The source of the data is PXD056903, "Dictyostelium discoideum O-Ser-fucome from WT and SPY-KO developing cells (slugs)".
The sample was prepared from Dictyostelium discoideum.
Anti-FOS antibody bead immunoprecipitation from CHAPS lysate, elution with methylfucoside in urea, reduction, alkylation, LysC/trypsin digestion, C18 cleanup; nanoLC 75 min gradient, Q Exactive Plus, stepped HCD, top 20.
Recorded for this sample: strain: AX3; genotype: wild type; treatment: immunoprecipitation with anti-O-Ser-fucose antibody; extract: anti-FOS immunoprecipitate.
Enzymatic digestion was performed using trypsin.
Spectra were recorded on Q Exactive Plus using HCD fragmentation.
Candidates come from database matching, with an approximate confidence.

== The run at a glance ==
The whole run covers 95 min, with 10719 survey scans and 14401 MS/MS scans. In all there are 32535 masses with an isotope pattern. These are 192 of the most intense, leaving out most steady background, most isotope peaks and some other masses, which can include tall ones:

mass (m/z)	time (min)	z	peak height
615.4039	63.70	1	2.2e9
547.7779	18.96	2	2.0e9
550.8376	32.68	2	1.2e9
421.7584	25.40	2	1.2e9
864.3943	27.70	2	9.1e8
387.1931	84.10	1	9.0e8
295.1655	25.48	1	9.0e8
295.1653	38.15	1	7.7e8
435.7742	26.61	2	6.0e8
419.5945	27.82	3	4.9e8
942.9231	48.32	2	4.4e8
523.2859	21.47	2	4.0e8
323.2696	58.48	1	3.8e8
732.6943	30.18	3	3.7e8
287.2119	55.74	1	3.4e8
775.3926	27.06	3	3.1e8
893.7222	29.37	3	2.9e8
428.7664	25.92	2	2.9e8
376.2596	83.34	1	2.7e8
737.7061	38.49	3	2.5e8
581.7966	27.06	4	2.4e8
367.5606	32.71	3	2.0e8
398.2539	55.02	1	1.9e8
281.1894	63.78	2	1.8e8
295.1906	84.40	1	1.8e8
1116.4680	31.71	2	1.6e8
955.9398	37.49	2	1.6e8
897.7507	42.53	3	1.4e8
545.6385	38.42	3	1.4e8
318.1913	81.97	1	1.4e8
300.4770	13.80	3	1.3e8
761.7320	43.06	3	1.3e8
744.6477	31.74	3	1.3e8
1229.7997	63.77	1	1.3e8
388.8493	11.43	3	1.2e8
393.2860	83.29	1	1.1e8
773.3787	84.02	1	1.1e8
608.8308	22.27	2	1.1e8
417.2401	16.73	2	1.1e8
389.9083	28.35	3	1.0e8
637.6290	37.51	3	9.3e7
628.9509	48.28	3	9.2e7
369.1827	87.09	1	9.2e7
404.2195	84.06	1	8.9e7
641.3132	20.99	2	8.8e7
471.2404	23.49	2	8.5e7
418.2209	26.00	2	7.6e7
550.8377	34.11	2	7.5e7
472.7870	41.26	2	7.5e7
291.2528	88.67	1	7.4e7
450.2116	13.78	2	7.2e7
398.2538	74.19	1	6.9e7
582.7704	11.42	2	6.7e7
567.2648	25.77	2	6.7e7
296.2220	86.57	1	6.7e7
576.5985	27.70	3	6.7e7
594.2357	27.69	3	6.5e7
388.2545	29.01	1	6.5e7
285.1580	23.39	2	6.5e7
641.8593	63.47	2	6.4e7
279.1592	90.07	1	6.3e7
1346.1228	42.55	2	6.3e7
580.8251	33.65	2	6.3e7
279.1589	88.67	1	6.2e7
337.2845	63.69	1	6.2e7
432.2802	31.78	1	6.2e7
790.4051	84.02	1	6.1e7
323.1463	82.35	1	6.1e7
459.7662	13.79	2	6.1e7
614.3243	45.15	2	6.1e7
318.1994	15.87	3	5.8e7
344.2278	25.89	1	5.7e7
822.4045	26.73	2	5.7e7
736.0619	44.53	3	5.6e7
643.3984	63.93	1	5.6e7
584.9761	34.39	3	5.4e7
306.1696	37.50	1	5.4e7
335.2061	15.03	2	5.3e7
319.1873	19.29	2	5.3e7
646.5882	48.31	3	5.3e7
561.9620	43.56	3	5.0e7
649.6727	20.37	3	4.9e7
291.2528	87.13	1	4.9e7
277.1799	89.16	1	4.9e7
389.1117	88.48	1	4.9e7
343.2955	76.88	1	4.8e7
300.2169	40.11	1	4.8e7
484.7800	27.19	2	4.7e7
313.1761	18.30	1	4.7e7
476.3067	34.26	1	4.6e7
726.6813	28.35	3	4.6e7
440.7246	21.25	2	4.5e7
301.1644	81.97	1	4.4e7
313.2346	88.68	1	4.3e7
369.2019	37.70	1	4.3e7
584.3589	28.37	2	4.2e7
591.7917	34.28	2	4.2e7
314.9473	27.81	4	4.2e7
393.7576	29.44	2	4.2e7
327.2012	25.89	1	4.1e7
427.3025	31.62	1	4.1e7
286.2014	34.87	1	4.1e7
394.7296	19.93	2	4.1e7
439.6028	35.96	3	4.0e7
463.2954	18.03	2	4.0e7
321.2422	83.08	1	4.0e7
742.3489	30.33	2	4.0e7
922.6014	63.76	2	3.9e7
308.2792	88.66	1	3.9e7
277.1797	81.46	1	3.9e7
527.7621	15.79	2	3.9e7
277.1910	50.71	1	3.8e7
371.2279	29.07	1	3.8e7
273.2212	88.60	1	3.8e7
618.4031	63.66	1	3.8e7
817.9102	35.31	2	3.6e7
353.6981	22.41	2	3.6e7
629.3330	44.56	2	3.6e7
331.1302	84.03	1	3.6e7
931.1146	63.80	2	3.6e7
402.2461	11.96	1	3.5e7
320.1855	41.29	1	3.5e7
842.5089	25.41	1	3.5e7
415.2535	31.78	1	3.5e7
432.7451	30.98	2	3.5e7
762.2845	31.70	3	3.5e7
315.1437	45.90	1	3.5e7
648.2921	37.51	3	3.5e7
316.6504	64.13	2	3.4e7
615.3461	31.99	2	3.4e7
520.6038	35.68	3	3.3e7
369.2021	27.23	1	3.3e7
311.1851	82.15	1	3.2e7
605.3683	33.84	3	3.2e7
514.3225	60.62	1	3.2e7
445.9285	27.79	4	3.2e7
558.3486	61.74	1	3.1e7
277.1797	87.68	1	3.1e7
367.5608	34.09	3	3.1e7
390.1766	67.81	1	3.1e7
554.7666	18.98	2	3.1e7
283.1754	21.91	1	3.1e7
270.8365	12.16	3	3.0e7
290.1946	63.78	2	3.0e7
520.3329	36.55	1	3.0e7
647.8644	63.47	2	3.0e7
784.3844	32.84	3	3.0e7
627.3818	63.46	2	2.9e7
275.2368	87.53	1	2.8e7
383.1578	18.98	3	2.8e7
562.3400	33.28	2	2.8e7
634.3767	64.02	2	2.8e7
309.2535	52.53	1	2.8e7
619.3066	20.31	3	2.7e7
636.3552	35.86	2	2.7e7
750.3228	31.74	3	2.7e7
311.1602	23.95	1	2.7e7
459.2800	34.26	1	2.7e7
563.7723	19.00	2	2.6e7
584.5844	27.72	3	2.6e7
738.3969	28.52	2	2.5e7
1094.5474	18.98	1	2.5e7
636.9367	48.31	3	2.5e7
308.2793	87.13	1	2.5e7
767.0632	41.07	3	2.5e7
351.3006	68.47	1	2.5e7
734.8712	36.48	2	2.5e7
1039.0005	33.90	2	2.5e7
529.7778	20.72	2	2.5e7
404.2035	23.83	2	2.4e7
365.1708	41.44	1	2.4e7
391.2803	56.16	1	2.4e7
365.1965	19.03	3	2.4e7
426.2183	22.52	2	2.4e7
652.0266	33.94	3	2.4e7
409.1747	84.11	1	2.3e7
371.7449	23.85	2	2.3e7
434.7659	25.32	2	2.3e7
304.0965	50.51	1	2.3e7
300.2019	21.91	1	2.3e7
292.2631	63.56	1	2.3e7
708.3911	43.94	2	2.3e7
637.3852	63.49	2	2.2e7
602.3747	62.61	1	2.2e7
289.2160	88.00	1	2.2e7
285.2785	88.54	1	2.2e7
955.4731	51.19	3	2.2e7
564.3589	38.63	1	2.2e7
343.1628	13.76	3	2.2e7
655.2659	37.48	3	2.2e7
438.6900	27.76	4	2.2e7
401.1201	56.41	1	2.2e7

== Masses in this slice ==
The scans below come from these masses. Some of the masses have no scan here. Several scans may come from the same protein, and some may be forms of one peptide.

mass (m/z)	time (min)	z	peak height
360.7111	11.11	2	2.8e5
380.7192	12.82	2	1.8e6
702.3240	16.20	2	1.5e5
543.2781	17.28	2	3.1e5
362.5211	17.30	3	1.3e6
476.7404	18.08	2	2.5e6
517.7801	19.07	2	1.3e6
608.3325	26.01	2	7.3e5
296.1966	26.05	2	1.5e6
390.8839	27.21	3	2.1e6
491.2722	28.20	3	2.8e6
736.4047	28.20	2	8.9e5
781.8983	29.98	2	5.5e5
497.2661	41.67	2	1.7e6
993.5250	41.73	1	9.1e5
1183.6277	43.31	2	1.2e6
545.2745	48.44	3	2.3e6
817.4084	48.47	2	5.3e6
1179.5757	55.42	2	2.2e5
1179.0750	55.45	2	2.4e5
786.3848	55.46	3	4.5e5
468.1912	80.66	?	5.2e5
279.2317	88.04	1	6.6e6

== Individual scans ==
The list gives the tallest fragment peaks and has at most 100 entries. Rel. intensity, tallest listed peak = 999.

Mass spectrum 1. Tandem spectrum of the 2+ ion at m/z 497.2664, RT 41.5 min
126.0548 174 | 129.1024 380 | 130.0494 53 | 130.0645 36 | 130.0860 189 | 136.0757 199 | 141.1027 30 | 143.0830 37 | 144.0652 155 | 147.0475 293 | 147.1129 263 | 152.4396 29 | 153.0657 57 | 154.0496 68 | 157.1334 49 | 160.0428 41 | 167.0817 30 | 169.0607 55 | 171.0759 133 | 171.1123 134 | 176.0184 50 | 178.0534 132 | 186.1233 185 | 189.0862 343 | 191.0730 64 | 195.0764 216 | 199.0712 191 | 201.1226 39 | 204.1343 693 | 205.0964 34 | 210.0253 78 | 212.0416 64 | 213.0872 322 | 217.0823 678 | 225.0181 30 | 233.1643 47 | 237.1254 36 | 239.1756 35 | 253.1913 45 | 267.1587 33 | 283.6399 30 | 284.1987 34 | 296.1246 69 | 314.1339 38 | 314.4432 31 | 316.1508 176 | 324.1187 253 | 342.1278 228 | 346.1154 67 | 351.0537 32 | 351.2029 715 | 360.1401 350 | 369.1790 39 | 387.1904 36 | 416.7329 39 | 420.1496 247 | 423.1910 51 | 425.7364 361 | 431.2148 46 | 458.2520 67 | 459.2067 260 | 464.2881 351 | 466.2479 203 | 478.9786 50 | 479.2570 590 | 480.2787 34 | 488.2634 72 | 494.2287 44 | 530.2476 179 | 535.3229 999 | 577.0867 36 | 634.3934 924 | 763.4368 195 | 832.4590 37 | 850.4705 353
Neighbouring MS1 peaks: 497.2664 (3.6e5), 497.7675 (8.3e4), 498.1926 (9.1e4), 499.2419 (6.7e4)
Sequences that fit: {"[Acetyl]-TSEVALFGK": "confident, 99%"}
Protein: Small ribosomal subunit protein uS7 (rps5, Q54MA6)
Explained peaks:
535.3229 → y5
634.3934 → y6
351.2029 → y3
204.1343 → y2
217.0823 → internal SE
129.1024 → y1-H2O
425.7364 → y8 2+
850.4705 → y8
464.2881 → y4
360.1401 → b3
189.0862 → internal SE-CO
213.0872 → b2-H2O
147.1129 → y1
459.2067 → b4
342.1278 → b3-H2O
763.4368 → y7
199.0712 → internal SE-H2O
130.0860 → y1-NH3
186.1233 → y2-H2O
530.2476 → b5
316.1508 → internal SEV
144.0652 → b1
171.1123 → internal VA
488.2634 → prec-H2O 2+
431.2148 → a4
416.7329 → y8-H2O 2+
832.4590 → y8-H2O
387.1904 → internal SEVA
284.1987 → internal VAL
205.0964 → internal FG

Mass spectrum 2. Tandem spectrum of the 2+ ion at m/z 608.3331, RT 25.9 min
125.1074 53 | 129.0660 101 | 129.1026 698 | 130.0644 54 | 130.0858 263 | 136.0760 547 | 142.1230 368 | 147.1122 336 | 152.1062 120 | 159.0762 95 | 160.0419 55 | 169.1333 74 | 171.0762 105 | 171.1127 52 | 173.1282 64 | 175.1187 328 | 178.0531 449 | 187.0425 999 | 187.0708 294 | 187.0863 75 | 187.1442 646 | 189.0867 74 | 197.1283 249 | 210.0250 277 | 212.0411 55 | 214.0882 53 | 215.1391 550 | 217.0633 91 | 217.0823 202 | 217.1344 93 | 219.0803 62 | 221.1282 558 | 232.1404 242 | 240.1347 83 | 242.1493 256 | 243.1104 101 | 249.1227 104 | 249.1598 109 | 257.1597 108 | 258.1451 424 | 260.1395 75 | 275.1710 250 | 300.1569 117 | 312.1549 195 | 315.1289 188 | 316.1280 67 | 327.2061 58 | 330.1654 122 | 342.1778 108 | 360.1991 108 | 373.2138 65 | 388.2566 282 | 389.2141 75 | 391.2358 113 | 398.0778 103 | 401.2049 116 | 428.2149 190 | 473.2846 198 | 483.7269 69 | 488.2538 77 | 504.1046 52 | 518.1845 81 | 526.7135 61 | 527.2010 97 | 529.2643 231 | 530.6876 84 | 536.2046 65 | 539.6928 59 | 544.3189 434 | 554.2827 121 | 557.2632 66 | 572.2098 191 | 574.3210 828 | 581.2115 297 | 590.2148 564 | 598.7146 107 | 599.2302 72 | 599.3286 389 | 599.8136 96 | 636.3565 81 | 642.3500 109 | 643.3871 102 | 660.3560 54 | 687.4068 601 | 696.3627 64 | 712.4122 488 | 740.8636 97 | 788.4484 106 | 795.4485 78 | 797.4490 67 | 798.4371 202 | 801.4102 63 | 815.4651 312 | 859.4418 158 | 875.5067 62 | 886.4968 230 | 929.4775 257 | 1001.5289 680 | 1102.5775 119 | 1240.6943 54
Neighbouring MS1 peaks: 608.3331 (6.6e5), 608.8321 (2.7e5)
Sequences that fit: {"LTDAQIGEIQK": "confident, 99%"}
Protein: Uncharacterized protein (DDB_G0270026, Q55CK0)
Explained peaks:
574.3210 → y5
129.1026 → y1-H2O
1001.5289 → y9
187.1442 → a2
687.4068 → y6
215.1391 → b2
258.1451 → y2-NH3
599.3286 → prec-H2O 2+
147.1122 → y1
815.4651 → y7
388.2566 → y3
130.0858 → y1-NH3
275.1710 → y2
197.1283 → b2-H2O
529.2643 → b5
886.4968 → y8
798.4371 → y7-NH3
312.1549 → b3-H2O
428.2149 → internal DAQI
315.1289 → internal DAQ
330.1654 → b3
1102.5775 → y10
300.1569 → internal IGE
401.2049 → b4
642.3500 → b6
257.1597 → y2-H2O
599.8136 → prec-NH3 2+
797.4490 → y7-H2O

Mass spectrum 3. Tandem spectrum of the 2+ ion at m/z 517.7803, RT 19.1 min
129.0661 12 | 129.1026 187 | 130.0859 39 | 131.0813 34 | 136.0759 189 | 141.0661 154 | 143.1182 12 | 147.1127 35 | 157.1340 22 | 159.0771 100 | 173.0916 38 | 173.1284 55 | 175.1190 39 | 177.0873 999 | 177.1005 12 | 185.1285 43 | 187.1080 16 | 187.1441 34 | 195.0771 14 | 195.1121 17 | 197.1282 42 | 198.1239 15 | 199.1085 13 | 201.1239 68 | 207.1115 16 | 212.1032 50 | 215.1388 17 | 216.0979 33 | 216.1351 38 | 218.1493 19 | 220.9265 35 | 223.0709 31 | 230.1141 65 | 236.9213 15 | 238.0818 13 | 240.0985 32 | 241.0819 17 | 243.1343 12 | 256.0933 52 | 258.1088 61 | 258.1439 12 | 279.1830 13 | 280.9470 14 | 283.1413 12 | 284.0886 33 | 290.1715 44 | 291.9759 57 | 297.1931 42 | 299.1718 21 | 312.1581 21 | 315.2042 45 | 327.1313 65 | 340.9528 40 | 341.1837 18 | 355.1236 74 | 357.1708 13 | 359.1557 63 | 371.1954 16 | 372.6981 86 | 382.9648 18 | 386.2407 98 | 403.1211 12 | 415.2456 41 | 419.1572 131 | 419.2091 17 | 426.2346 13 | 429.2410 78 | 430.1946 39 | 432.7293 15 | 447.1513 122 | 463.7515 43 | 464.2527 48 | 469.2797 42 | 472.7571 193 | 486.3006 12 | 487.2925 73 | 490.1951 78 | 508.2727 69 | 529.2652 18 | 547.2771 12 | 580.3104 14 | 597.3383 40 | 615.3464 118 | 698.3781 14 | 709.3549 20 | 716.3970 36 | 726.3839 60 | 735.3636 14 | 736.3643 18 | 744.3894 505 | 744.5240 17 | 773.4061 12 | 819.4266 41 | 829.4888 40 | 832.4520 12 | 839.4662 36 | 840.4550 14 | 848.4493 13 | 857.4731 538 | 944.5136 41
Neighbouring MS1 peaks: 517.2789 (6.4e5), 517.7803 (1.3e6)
Sequences that fit: {"KSVATQEISA with an M+1 precursor": "confident, 99%"}
Protein: Large ribosomal subunit protein uL22 (rpl17, Q54NG2)
Explained peaks:
177.0873 → y2
857.4731 → b8
744.3894 → b7
472.7571 → b9 2+
615.3464 → b6
159.0771 → y2-H2O
386.2407 → b4
372.6981 → b7 2+
429.2410 → b8 2+
487.2925 → b5
508.2727 → prec-H2O 2+
201.1239 → internal IS
230.1141 → internal TQ
359.1557 → internal TQE
258.1088 → internal QE
726.3839 → b7-H2O
173.1284 → internal IS-CO
212.1032 → internal TQ-H2O
464.2527 → b9-H2O 2+ iso1
315.2042 → b3
290.1715 → y3
463.7515 → b9-H2O 2+
469.2797 → b5-H2O
297.1931 → b3-H2O
944.5136 → b9
597.3383 → b6-H2O
430.1946 → internal ATQE
173.0916 → internal AT
216.1351 → b2
839.4662 → b8-H2O
716.3970 → a7
240.0985 → internal QE-H2O
299.1718 → b6-H2O 2+
529.2652 → y5-H2O
419.2091 → y4
215.1388 → internal EI-CO
187.1080 → internal SV
371.1954 → internal QEI
198.1239 → b2-H2O
840.4550 → b8-NH3
199.1085 → b2-NH3
258.1439 → internal SVA
547.2771 → y5
243.1343 → internal EI

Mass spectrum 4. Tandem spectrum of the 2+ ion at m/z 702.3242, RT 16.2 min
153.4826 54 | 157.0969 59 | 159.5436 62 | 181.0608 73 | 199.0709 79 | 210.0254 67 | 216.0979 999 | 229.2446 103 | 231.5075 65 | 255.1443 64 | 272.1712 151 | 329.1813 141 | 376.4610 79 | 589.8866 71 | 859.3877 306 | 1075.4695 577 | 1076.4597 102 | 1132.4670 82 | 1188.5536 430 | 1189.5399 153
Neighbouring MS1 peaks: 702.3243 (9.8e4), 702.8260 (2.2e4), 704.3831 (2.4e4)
Sequences that fit: {"SQISESEENQPR": "fairly confident, 90%"}
Protein: Uncharacterized protein (DDB_G0270026, Q55CK0)
Explained peaks:
216.0979 → b2
1075.4695 → y9
1188.5536 → y10
859.3877 → y7
272.1712 → y2
329.1813 → b3
1132.4670 → b10
199.0709 → b2-NH3
255.1443 → y2-NH3

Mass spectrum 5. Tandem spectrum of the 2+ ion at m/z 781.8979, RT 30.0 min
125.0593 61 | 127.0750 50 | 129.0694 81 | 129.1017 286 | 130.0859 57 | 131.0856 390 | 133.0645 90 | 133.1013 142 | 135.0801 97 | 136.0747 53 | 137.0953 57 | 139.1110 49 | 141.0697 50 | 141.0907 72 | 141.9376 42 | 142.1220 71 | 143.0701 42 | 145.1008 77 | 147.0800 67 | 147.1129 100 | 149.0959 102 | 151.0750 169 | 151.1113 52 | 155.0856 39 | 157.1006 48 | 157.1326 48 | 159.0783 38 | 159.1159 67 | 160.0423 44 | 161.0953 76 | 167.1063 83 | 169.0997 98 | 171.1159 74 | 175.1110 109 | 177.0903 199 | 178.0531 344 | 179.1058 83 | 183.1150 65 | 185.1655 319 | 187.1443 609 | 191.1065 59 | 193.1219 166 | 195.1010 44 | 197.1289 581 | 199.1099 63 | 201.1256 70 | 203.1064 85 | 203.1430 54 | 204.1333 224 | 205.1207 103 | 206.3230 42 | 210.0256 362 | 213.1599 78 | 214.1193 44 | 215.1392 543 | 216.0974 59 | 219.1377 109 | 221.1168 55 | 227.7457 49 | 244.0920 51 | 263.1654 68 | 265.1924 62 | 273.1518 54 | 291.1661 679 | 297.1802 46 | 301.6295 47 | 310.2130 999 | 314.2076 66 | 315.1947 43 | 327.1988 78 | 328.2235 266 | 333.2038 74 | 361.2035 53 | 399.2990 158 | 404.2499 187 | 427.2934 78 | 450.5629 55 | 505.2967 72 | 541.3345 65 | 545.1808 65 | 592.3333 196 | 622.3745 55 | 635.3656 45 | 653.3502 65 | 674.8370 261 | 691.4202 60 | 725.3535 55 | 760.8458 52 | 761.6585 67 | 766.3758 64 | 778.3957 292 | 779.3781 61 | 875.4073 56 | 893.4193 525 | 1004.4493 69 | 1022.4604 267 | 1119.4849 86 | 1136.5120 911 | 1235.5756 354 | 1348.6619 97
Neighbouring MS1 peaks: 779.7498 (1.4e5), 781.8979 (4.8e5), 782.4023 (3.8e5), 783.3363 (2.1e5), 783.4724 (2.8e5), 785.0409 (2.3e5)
Sequences that fit: {"ITLVNEDGESTISGK": "confident, 99%"}
Protein: Glycoprotein 24A (csbA, P16642) (or a close relative)
Explained peaks:
310.2130 → b3-H2O
1136.5120 → y11
291.1661 → y3
187.1443 → a2
197.1289 → b2-H2O
215.1392 → b2
893.4193 → y9
1235.5756 → y12
185.1655 → internal LV-CO
778.3957 → y8
129.1017 → y1-H2O
1022.4604 → y10
328.2235 → b3
674.8370 → y13 2+
204.1333 → y2
592.3333 → y6
404.2499 → y4
399.2990 → a4
147.1129 → y1
1348.6619 → y13
1119.4849 → y11-NH3
427.2934 → b4
213.1599 → internal LV
505.2967 → y5
201.1256 → internal IS
1004.4493 → y10-H2O
314.2076 → internal TLV
653.3502 → b6-NH3
541.3345 → b5
216.0974 → internal NE-CO
130.0859 → y1-NH3
875.4073 → y9-H2O
725.3535 → y14 2+
273.1518 → y3-H2O
244.0920 → internal NE
214.1193 → internal VN

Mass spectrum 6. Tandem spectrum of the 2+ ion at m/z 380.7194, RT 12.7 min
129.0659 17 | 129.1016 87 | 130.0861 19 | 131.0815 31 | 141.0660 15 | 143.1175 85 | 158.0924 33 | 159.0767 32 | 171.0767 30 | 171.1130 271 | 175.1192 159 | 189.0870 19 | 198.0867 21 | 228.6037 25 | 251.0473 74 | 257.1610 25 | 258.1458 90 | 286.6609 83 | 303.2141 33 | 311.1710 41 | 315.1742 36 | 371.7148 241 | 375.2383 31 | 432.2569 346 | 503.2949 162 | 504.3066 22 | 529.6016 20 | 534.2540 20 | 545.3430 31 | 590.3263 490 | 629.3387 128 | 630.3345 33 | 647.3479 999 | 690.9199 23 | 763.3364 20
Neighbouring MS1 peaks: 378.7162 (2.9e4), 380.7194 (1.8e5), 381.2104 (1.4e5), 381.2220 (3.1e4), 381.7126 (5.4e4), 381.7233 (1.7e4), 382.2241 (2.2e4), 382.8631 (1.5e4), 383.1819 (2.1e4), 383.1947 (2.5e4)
Sequences that fit: {"IGSAGTVR": "confident, 99%"}
Protein: Small ribosomal subunit protein uS7 (rps5, Q54MA6)
Explained peaks:
647.3479 → y7
590.3263 → y6
432.2569 → y4
171.1130 → b2
371.7148 → prec-H2O 2+
503.2949 → y5
175.1192 → y1
629.3387 → y7-H2O
258.1458 → b3
143.1175 → a2
286.6609 → y6-H2O 2+
311.1710 → b4-H2O
315.1742 → y7-H2O 2+
158.0924 → y1-NH3
159.0767 → internal SA
375.2383 → y3
131.0815 → internal SA-CO
257.1610 → y2-NH3
129.0659 → internal AG
141.0660 → internal SA-H2O

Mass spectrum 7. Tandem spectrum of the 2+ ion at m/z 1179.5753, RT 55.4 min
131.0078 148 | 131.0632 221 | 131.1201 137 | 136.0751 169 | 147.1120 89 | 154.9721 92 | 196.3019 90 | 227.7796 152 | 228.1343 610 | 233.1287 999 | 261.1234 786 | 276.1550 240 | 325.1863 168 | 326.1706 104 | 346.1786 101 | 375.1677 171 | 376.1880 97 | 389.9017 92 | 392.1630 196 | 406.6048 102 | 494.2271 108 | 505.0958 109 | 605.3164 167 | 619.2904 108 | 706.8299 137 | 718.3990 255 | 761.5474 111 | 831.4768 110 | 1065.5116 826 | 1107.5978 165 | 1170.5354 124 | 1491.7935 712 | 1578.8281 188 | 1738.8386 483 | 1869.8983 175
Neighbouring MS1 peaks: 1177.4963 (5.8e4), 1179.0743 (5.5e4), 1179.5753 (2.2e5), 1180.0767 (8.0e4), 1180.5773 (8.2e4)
Sequences that fit: {"INPYMC[Carbamidomethyl]SPSTVEFILTEVEK with an M+1 precursor": "confident, 99%"}
Protein: Large ribosomal subunit protein uL22 (rpl17, Q54NG2)
Explained peaks:
233.1287 → internal PY-CO
1065.5116 → y18 2+
261.1234 → internal PY
1491.7935 → y13
228.1343 → b2
718.3990 → y6
276.1550 → y2
392.1630 → internal PYM
1578.8281 → y14
1869.8983 → y16
375.1677 → internal NPY
136.0751 → immonium Y
325.1863 → b3
605.3164 → y5
1107.5978 → y9
831.4768 → y7
619.2904 → b5
376.1880 → internal VEF
147.1120 → y1

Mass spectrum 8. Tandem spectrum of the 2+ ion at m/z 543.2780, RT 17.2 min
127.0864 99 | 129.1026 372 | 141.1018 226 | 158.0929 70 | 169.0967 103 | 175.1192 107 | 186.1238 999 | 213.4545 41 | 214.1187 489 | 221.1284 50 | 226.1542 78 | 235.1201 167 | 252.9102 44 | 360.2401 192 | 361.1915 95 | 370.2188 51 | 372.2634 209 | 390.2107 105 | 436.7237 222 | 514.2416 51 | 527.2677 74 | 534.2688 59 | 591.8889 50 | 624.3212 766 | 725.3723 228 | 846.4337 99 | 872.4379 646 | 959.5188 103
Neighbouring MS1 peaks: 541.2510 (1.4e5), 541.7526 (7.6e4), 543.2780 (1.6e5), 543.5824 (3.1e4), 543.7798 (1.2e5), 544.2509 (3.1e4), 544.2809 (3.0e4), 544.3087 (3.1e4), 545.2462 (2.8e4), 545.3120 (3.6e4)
Sequences that fit: {"NVFTPHSAGR": "confident, 99%"}
Protein: Small ribosomal subunit protein uS7 (rps5, Q54MA6)
Explained peaks:
186.1238 → a2
624.3212 → y6
872.4379 → y8
214.1187 → b2
725.3723 → y7
436.7237 → y8 2+
235.1201 → internal PH
175.1192 → y1
390.2107 → y4
361.1915 → b3
527.2677 → y5
158.0929 → y1-NH3
534.2688 → prec-H2O 2+

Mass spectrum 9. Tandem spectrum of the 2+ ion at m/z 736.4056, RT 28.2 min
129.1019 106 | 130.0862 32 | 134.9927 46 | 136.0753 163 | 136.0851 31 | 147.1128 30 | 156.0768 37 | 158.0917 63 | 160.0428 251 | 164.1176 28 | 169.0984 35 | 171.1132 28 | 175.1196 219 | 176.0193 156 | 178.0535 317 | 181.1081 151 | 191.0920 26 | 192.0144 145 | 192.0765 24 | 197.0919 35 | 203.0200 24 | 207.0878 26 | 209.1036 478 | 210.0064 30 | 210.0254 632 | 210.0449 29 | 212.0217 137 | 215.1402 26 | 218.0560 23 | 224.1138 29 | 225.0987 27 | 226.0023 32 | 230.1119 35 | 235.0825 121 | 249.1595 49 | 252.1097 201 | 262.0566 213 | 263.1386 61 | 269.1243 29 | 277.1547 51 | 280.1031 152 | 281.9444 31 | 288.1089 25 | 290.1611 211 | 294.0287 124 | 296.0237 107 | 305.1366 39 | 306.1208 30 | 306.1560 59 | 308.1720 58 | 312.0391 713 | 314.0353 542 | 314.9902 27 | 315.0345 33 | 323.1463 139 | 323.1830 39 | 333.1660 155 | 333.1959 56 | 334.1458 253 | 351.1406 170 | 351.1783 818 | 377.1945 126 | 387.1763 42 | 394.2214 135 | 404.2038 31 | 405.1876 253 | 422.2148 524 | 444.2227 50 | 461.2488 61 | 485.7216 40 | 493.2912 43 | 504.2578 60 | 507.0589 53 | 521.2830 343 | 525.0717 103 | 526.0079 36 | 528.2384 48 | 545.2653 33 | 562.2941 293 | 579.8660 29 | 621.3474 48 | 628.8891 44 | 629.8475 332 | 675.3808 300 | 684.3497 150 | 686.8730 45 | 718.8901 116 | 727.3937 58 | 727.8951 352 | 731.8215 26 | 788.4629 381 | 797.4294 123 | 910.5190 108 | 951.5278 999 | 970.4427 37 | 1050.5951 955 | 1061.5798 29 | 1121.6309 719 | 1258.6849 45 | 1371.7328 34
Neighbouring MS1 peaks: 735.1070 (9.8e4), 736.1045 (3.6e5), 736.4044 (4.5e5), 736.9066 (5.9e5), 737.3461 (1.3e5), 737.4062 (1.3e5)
Sequences that fit: {"VNHAVYLLTQGTR": "confident, 99%"}
Protein: Small ribosomal subunit protein uS7 (rps5, Q54MA6)
Explained peaks:
951.5278 → y8
1050.5951 → y9
351.1783 → b3
1121.6309 → y10
422.2148 → b4
209.1036 → internal HA
788.4629 → y7
727.8951 → prec-NH3 2+
521.2830 → b5
629.8475 → y11 2+
675.3808 → y6
562.2941 → y5
405.1876 → b4-NH3
334.1458 → b3-NH3
175.1196 → y1
252.1097 → internal NH
136.0753 → immonium Y
333.1660 → b3-H2O
181.1081 → internal HA-CO
684.3497 → b6
323.1463 → internal NHA
394.2214 → a4
797.4294 → b7
910.5190 → b8
158.0917 → y1-NH3
461.2488 → y4
263.1386 → internal VY
504.2578 → b5-NH3
308.1720 → internal HAV
727.3937 → prec-H2O 2+
277.1547 → internal YL
444.2227 → y4-NH3
249.1595 → internal YL-CO
1258.6849 → y11
686.8730 → y12 2+
493.2912 → a5
323.1830 → a3
197.0919 → b2-NH3
230.1119 → internal TQ
545.2653 → y5-NH3
404.2038 → b4-H2O
224.1138 → internal NH-CO
171.1132 → internal AV
215.1402 → internal LT

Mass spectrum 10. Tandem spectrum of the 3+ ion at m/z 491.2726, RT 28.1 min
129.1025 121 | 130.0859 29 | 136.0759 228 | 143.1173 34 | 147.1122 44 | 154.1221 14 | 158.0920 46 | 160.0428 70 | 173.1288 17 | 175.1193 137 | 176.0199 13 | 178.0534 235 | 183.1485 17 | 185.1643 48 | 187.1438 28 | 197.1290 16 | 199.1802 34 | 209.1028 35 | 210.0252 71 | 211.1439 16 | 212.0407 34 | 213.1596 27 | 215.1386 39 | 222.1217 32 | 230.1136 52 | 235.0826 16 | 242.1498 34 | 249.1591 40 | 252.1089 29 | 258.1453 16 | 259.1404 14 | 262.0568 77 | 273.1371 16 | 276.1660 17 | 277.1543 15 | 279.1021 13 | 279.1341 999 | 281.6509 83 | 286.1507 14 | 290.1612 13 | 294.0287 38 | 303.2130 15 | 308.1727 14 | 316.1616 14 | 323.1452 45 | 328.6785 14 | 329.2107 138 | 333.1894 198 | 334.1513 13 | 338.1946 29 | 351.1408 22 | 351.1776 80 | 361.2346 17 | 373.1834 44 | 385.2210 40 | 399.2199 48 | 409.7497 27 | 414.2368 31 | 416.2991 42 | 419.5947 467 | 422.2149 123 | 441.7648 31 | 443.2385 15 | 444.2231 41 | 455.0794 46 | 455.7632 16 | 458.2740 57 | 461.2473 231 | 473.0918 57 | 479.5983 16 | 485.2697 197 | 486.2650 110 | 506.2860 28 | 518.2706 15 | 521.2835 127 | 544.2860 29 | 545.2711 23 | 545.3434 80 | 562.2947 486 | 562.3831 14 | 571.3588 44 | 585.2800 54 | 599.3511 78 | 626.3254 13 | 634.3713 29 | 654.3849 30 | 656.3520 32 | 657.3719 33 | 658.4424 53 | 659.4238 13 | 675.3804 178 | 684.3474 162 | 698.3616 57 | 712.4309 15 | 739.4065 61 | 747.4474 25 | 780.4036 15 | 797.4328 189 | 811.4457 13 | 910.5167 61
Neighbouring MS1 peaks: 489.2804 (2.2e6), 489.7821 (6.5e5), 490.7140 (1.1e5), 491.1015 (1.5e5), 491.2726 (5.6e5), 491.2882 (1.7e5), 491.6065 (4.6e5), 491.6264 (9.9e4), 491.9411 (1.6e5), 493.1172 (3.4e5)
Same neutral mass as scan 9, at another charge and at about the same time. The peaks in common include that scan's b5, b6, b7, b8, y1, y4, y5 and y6.
Sequences that fit: {"VNHAVYLLTQGTR": "confident, 99%"}
Protein: Small ribosomal subunit protein uS7 (rps5, Q54MA6)
Explained peaks:
562.2947 → y5
461.2473 → y4
136.0759 → immonium Y
333.1894 → y3
485.2697 → prec-H2O 3+
797.4328 → b7
675.3804 → y6
684.3474 → b6
175.1193 → y1
521.2835 → b5
422.2149 → b4
281.6509 → y5 2+
351.1776 → b3
910.5167 → b8
230.1136 → internal TQ
399.2199 → b7 2+
158.0920 → y1-NH3
323.1452 → internal NHA
444.2231 → y4-NH3
249.1591 → internal YL-CO
215.1386 → internal LT
209.1028 → internal HA
657.3719 → y6-H2O
222.1217 → y4-H2O 2+
656.3520 → a6
252.1089 → internal NH
338.1946 → y6 2+
544.2860 → y5-H2O
506.2860 → b9 2+
187.1438 → internal LT-CO
545.2711 → y5-NH3
276.1660 → y2
197.1290 → internal LT-H2O
455.7632 → b8 2+
273.1371 → y5-NH3 2+
277.1543 → internal YL
443.2385 → y4-H2O
780.4036 → b7-NH3
308.1727 → internal HAV
259.1404 → y2-NH3
316.1616 → y3-NH3
334.1513 → b3-NH3

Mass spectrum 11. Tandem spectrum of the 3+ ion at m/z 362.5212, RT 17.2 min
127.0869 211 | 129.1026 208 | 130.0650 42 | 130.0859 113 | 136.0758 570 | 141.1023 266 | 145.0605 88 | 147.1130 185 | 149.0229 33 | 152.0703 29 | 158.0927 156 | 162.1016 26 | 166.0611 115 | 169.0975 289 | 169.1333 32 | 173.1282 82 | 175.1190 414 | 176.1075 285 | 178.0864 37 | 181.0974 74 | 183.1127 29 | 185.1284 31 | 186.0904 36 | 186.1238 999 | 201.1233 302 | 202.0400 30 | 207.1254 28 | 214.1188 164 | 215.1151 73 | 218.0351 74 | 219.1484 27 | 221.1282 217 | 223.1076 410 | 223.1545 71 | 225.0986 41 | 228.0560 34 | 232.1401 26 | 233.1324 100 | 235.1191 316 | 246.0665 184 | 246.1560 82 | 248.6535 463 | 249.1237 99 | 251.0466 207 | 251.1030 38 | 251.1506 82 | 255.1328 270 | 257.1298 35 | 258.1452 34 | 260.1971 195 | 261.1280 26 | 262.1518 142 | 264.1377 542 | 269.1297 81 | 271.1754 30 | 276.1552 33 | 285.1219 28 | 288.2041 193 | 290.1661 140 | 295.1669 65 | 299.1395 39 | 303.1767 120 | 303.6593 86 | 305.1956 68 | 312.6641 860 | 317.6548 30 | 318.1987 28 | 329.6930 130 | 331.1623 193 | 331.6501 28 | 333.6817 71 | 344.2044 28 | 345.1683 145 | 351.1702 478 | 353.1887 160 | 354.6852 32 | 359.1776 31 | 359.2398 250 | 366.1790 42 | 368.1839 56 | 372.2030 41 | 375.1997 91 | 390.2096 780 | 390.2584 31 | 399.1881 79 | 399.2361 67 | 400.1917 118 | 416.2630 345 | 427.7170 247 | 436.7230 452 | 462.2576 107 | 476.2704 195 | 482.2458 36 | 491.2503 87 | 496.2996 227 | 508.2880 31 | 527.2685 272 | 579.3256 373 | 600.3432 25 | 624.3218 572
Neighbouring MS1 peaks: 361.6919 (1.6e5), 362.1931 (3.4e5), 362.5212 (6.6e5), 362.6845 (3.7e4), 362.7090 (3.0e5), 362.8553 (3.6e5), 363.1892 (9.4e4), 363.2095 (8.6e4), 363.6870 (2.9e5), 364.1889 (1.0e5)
The same neutral mass as scan 8, at another charge and at about the same time. Shared peaks include scan 8's b2, y1, y4, y5, y6 and y8 2+.
Sequences that fit: {"NVFTPHSAGR": "confident, 99%"}
Protein: Small ribosomal subunit protein uS7 (rps5, Q54MA6)
Explained peaks:
186.1238 → a2
312.6641 → y6 2+
390.2096 → y4
624.3218 → y6
264.1377 → y5 2+
436.7230 → y8 2+
175.1190 → y1
527.2685 → y5
255.1328 → y5-H2O 2+
214.1188 → b2
158.0927 → y1-NH3
303.1767 → y3
303.6593 → y6-H2O 2+
215.1151 → y2-NH3
372.2030 → y4-H2O
232.1401 → y2

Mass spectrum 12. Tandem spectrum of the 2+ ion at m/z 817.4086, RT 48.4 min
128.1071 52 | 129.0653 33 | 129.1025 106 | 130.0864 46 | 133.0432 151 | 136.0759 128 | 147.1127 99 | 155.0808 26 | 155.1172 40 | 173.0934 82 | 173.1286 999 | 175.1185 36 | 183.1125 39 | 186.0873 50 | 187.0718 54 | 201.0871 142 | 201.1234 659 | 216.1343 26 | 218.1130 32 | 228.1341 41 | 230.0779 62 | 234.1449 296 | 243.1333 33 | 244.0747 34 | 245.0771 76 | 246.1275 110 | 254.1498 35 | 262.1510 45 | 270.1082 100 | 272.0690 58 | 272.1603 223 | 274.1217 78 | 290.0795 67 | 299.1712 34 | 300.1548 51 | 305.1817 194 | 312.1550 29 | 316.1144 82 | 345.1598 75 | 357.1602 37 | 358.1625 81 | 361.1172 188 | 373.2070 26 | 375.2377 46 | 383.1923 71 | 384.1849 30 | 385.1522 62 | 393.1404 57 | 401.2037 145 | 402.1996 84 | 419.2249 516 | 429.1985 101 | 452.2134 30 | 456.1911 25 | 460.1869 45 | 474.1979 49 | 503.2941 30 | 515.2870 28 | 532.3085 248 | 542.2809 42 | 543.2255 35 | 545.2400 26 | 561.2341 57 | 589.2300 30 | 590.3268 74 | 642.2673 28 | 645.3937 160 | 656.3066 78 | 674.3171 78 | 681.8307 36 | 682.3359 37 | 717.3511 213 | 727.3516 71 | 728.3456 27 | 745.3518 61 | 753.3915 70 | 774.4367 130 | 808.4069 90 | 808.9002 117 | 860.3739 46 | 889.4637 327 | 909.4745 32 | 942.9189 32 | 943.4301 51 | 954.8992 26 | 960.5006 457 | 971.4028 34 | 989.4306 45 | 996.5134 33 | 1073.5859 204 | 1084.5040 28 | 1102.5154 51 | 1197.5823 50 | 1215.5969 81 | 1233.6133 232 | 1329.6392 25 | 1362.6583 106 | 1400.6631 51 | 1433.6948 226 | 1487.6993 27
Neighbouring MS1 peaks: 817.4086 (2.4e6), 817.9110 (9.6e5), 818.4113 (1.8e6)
Sequences that fit: {"TVAEC[Carbamidomethyl]LADELINASK": "confident, 99%"}
Protein: Small ribosomal subunit protein uS7 (rps5, Q54MA6)
Explained peaks:
173.1286 → a2
201.1234 → b2
419.2249 → y4
960.5006 → y9
889.4637 → y8
234.1449 → y2
532.3085 → y5
1233.6133 → y11
1433.6948 → y13
272.1603 → b3
717.3511 → y13 2+
1073.5859 → y10
305.1817 → y3
361.1172 → internal AEC[Carbamidomethyl]
645.3937 → y6
133.0432 → immonium C(cam)
401.2037 → b4
201.0871 → internal AE
774.4367 → y7
808.9002 → prec-NH3 2+
246.1275 → internal C[Carbamidomethyl]L-CO
129.1025 → y1-H2O
1362.6583 → y12
429.1985 → internal LADE
147.1127 → y1
808.4069 → prec-H2O 2+
402.1996 → y4-NH3
173.0934 → internal AE-CO
316.1144 → internal ADE
1215.5969 → b11
358.1625 → internal DEL
674.3171 → b6
274.1217 → internal C[Carbamidomethyl]L
656.3066 → b6-H2O
245.0771 → internal DE
345.1598 → internal C[Carbamidomethyl]LA
383.1923 → b4-H2O
727.3516 → b7-H2O
290.0795 → internal EC[Carbamidomethyl]
745.3518 → b7
272.0690 → internal EC[Carbamidomethyl]-H2O
561.2341 → b5
187.0718 → internal AD
1102.5154 → b10
300.1548 → internal VAE
1400.6631 → b13
186.0873 → internal NA
1197.5823 → b11-H2O
860.3739 → b8
130.0864 → y1-NH3
460.1869 → internal VAEC[Carbamidomethyl]
989.4306 → b9
228.1341 → internal IN
183.1125 → b2-H2O
682.3359 → y12 2+ iso1
681.8307 → y12 2+
543.2255 → b5-H2O
254.1498 → b3-H2O
299.1712 → internal INA
243.1333 → internal EL
1084.5040 → b10-H2O
515.2870 → y5-NH3
1487.6993 → b14
373.2070 → a4
216.1343 → y2-H2O
1329.6392 → b12

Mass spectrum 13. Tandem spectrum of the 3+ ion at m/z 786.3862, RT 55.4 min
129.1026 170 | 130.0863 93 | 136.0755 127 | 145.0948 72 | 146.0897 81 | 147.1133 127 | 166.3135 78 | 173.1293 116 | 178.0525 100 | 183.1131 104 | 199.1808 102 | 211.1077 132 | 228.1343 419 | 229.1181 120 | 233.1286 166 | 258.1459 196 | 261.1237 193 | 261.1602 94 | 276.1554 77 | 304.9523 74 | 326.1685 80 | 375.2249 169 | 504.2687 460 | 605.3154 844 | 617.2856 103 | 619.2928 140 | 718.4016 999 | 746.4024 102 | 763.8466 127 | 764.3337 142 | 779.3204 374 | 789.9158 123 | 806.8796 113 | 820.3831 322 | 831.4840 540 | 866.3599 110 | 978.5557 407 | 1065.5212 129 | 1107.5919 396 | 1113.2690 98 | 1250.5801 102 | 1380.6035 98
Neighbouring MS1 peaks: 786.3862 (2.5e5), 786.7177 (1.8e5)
Sequences that fit: {"INPYMC[Carbamidomethyl]SPSTVEFILTEVEK": "confident, 99%"}
Protein: Large ribosomal subunit protein uL22 (rpl17, Q54NG2)
Explained peaks:
718.4016 → y6
605.3154 → y5
831.4840 → y7
504.2687 → y4
228.1343 → b2
978.5557 → y8
1107.5919 → y9
779.3204 → b6
258.1459 → y2-H2O
261.1237 → internal PY
129.1026 → y1-H2O
375.2249 → y3
233.1286 → internal PY-CO
619.2928 → b5
211.1077 → b2-NH3
1065.5212 → y18 2+
136.0755 → immonium Y
147.1133 → y1
789.9158 → y14 2+
229.1181 → internal VE
866.3599 → b7
746.4024 → y13 2+
261.1602 → internal FI
130.0863 → y1-NH3
276.1554 → y2

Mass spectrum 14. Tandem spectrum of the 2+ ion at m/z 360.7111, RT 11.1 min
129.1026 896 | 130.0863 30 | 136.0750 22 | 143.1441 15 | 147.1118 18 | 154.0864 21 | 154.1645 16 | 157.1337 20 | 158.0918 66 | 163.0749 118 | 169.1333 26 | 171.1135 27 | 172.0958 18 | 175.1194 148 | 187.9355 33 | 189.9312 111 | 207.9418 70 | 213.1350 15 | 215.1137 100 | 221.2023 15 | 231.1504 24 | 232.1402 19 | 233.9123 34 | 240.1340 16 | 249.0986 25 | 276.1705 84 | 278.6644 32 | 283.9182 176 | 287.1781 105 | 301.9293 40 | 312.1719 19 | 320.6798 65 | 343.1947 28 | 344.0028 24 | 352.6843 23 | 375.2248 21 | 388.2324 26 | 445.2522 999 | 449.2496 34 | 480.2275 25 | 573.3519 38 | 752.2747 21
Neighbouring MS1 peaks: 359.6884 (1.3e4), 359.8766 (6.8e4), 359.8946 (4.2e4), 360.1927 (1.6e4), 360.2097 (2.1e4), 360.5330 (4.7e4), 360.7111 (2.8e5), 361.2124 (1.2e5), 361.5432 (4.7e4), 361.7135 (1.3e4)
Sequences that fit: {"FKGGVGR": "confident, 98%"}
Protein: Large ribosomal subunit protein uL22 (rpl17, Q54NG2)
Explained peaks:
445.2522 → y5
175.1194 → y1
287.1781 → y6 2+
215.1137 → y2-NH3
276.1705 → b2
158.0918 → y1-NH3
573.3519 → y6
278.6644 → y6-NH3 2+
388.2324 → y4
232.1402 → y2

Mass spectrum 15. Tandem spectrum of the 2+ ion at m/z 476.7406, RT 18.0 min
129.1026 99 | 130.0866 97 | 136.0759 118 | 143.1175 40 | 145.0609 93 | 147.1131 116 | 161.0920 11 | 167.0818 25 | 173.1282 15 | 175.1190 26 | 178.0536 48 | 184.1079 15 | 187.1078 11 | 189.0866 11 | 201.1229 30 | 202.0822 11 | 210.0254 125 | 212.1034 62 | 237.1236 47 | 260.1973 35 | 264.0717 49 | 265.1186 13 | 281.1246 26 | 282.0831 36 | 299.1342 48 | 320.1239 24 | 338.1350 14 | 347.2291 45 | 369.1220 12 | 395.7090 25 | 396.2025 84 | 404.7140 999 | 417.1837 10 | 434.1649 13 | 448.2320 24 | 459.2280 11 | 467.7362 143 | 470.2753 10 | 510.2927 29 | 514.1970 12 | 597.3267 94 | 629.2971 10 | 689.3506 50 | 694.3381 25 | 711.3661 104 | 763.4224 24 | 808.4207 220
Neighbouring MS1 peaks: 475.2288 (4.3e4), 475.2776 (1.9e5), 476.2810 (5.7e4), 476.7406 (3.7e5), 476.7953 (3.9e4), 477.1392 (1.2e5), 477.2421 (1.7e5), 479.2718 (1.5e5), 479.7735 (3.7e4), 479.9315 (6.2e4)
Sequences that fit: {"GSPNSYSIK": "confident, 99%"}
Protein: Small ribosomal subunit protein uS7 (rps5, Q54MA6)
Explained peaks:
404.7140 → y7 2+
808.4207 → y7
467.7362 → prec-H2O 2+
136.0759 → immonium Y
147.1131 → y1
711.3661 → y6
129.1026 → y1-H2O
130.0866 → y1-NH3
597.3267 → y5
145.0609 → b2
396.2025 → y7-NH3 2+
212.1034 → internal PN
299.1342 → internal SPN
347.2291 → y3
260.1973 → y2
201.1229 → internal SI
510.2927 → y4
281.1246 → internal SPN-H2O
694.3381 → y6-NH3
395.7090 → y7-H2O 2+
320.1239 → internal SYS-H2O
448.2320 → y8 2+
173.1282 → internal SI-CO
184.1079 → internal PN-CO
338.1350 → internal SYS
202.0822 → internal NS

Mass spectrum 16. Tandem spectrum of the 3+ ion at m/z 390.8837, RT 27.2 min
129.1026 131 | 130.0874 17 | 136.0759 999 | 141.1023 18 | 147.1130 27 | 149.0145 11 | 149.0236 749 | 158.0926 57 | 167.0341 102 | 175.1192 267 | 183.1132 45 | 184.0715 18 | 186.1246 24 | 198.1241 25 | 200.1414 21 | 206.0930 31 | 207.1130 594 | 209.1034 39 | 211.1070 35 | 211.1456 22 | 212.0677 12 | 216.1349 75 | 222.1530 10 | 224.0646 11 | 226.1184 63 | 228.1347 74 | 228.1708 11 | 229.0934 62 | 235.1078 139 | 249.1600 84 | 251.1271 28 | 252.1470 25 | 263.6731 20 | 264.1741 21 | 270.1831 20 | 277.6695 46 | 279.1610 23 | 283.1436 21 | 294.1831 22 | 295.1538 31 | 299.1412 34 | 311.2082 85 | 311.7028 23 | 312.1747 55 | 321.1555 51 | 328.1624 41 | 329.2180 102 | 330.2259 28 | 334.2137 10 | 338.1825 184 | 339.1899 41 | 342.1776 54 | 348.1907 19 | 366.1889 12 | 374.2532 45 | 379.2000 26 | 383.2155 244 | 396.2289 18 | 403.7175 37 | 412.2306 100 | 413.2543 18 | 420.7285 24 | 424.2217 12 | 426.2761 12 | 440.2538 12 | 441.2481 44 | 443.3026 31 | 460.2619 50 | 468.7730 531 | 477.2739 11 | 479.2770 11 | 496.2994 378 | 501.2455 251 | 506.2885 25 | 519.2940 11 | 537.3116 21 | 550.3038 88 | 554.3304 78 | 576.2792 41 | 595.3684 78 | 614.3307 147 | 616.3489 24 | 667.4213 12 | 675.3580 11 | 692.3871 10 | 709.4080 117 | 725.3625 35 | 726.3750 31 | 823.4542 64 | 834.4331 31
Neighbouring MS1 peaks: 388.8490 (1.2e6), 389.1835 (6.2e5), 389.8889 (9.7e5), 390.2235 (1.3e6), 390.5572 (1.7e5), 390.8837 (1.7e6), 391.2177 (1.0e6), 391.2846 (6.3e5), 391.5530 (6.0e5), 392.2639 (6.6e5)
Sequences that fit: {"AYLNNVLAHR": "confident, 99%"}
Protein: Large ribosomal subunit protein uL22 (rpl17, Q54NG2)
Explained peaks:
136.0759 → immonium Y
207.1130 → a2
468.7730 → y8 2+
496.2994 → y4
175.1192 → y1
383.2155 → y3
235.1078 → b2
709.4080 → y6
412.2306 → y7 2+
550.3038 → y9 2+
595.3684 → y5
228.1347 → internal LN
823.4542 → y7
229.0934 → internal NN
158.0926 → y1-NH3
312.1747 → y2
342.1776 → internal LNN
460.2619 → y8-NH3 2+
441.2481 → internal LNNV
328.1624 → internal NNV
576.2792 → b5
209.1034 → internal AH
403.7175 → y7-NH3 2+
295.1538 → y2-NH3
200.1414 → internal LN-CO
348.1907 → b3
366.1889 → y3-NH3
479.2770 → y4-NH3
692.3871 → y6-NH3

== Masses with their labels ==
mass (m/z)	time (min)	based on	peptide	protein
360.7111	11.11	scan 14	FKGGVGR	rpl17
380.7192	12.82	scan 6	IGSAGTVR	rps5
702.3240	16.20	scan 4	SQISESEENQPR	Uncharacterized protein (Q55CK0)
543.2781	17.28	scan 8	NVFTPHSAGR	rps5
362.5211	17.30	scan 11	NVFTPHSAGR	rps5
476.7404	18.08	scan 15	GSPNSYSIK	rps5
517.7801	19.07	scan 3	KSVATQEISA with an M+1 precursor	rpl17
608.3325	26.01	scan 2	LTDAQIGEIQK	Uncharacterized protein (Q55CK0)
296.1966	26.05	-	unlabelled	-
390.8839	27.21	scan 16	AYLNNVLAHR	rpl17
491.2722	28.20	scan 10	VNHAVYLLTQGTR	rps5
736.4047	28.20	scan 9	VNHAVYLLTQGTR	rps5
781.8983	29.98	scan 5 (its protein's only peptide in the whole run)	ITLVNEDGESTISGK	csbA (or a close relative) (rests on one peptide)
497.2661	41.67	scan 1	[Acetyl]-TSEVALFGK	rps5
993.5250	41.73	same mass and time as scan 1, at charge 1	[Acetyl]-TSEVALFGK	rps5
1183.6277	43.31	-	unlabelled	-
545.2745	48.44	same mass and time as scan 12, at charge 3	TVAEC[Carbamidomethyl]LADELINASK	rps5
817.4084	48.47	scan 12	TVAEC[Carbamidomethyl]LADELINASK	rps5
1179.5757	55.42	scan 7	INPYMC[Carbamidomethyl]SPSTVEFILTEVEK with an M+1 precursor	rpl17
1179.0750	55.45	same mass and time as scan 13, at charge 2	INPYMC[Carbamidomethyl]SPSTVEFILTEVEK	rpl17
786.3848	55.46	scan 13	INPYMC[Carbamidomethyl]SPSTVEFILTEVEK	rpl17
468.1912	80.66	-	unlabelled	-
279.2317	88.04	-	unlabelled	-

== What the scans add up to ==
- Scans 1, 6, 8, 9, 10, 11, 12 and 15: 6 peptides of Small ribosomal subunit protein uS7 (rps5, Q54MA6). These scans cover residues 2-10, 32-41, 114-121, 133-145 and 154-177 of its 190 residues.
- Scans 2 and 4: 2 peptides of Uncharacterized protein (DDB_G0270026, Q55CK0). These scans cover residues 83-93 and 202-213 of its 265 residues.
- Scans 3, 7, 13, 14 and 16: 4 peptides of Large ribosomal subunit protein uL22 (rpl17, Q54NG2). These scans cover residues 48-57, 65-71, 138-157 and 171-180 of its 180 residues.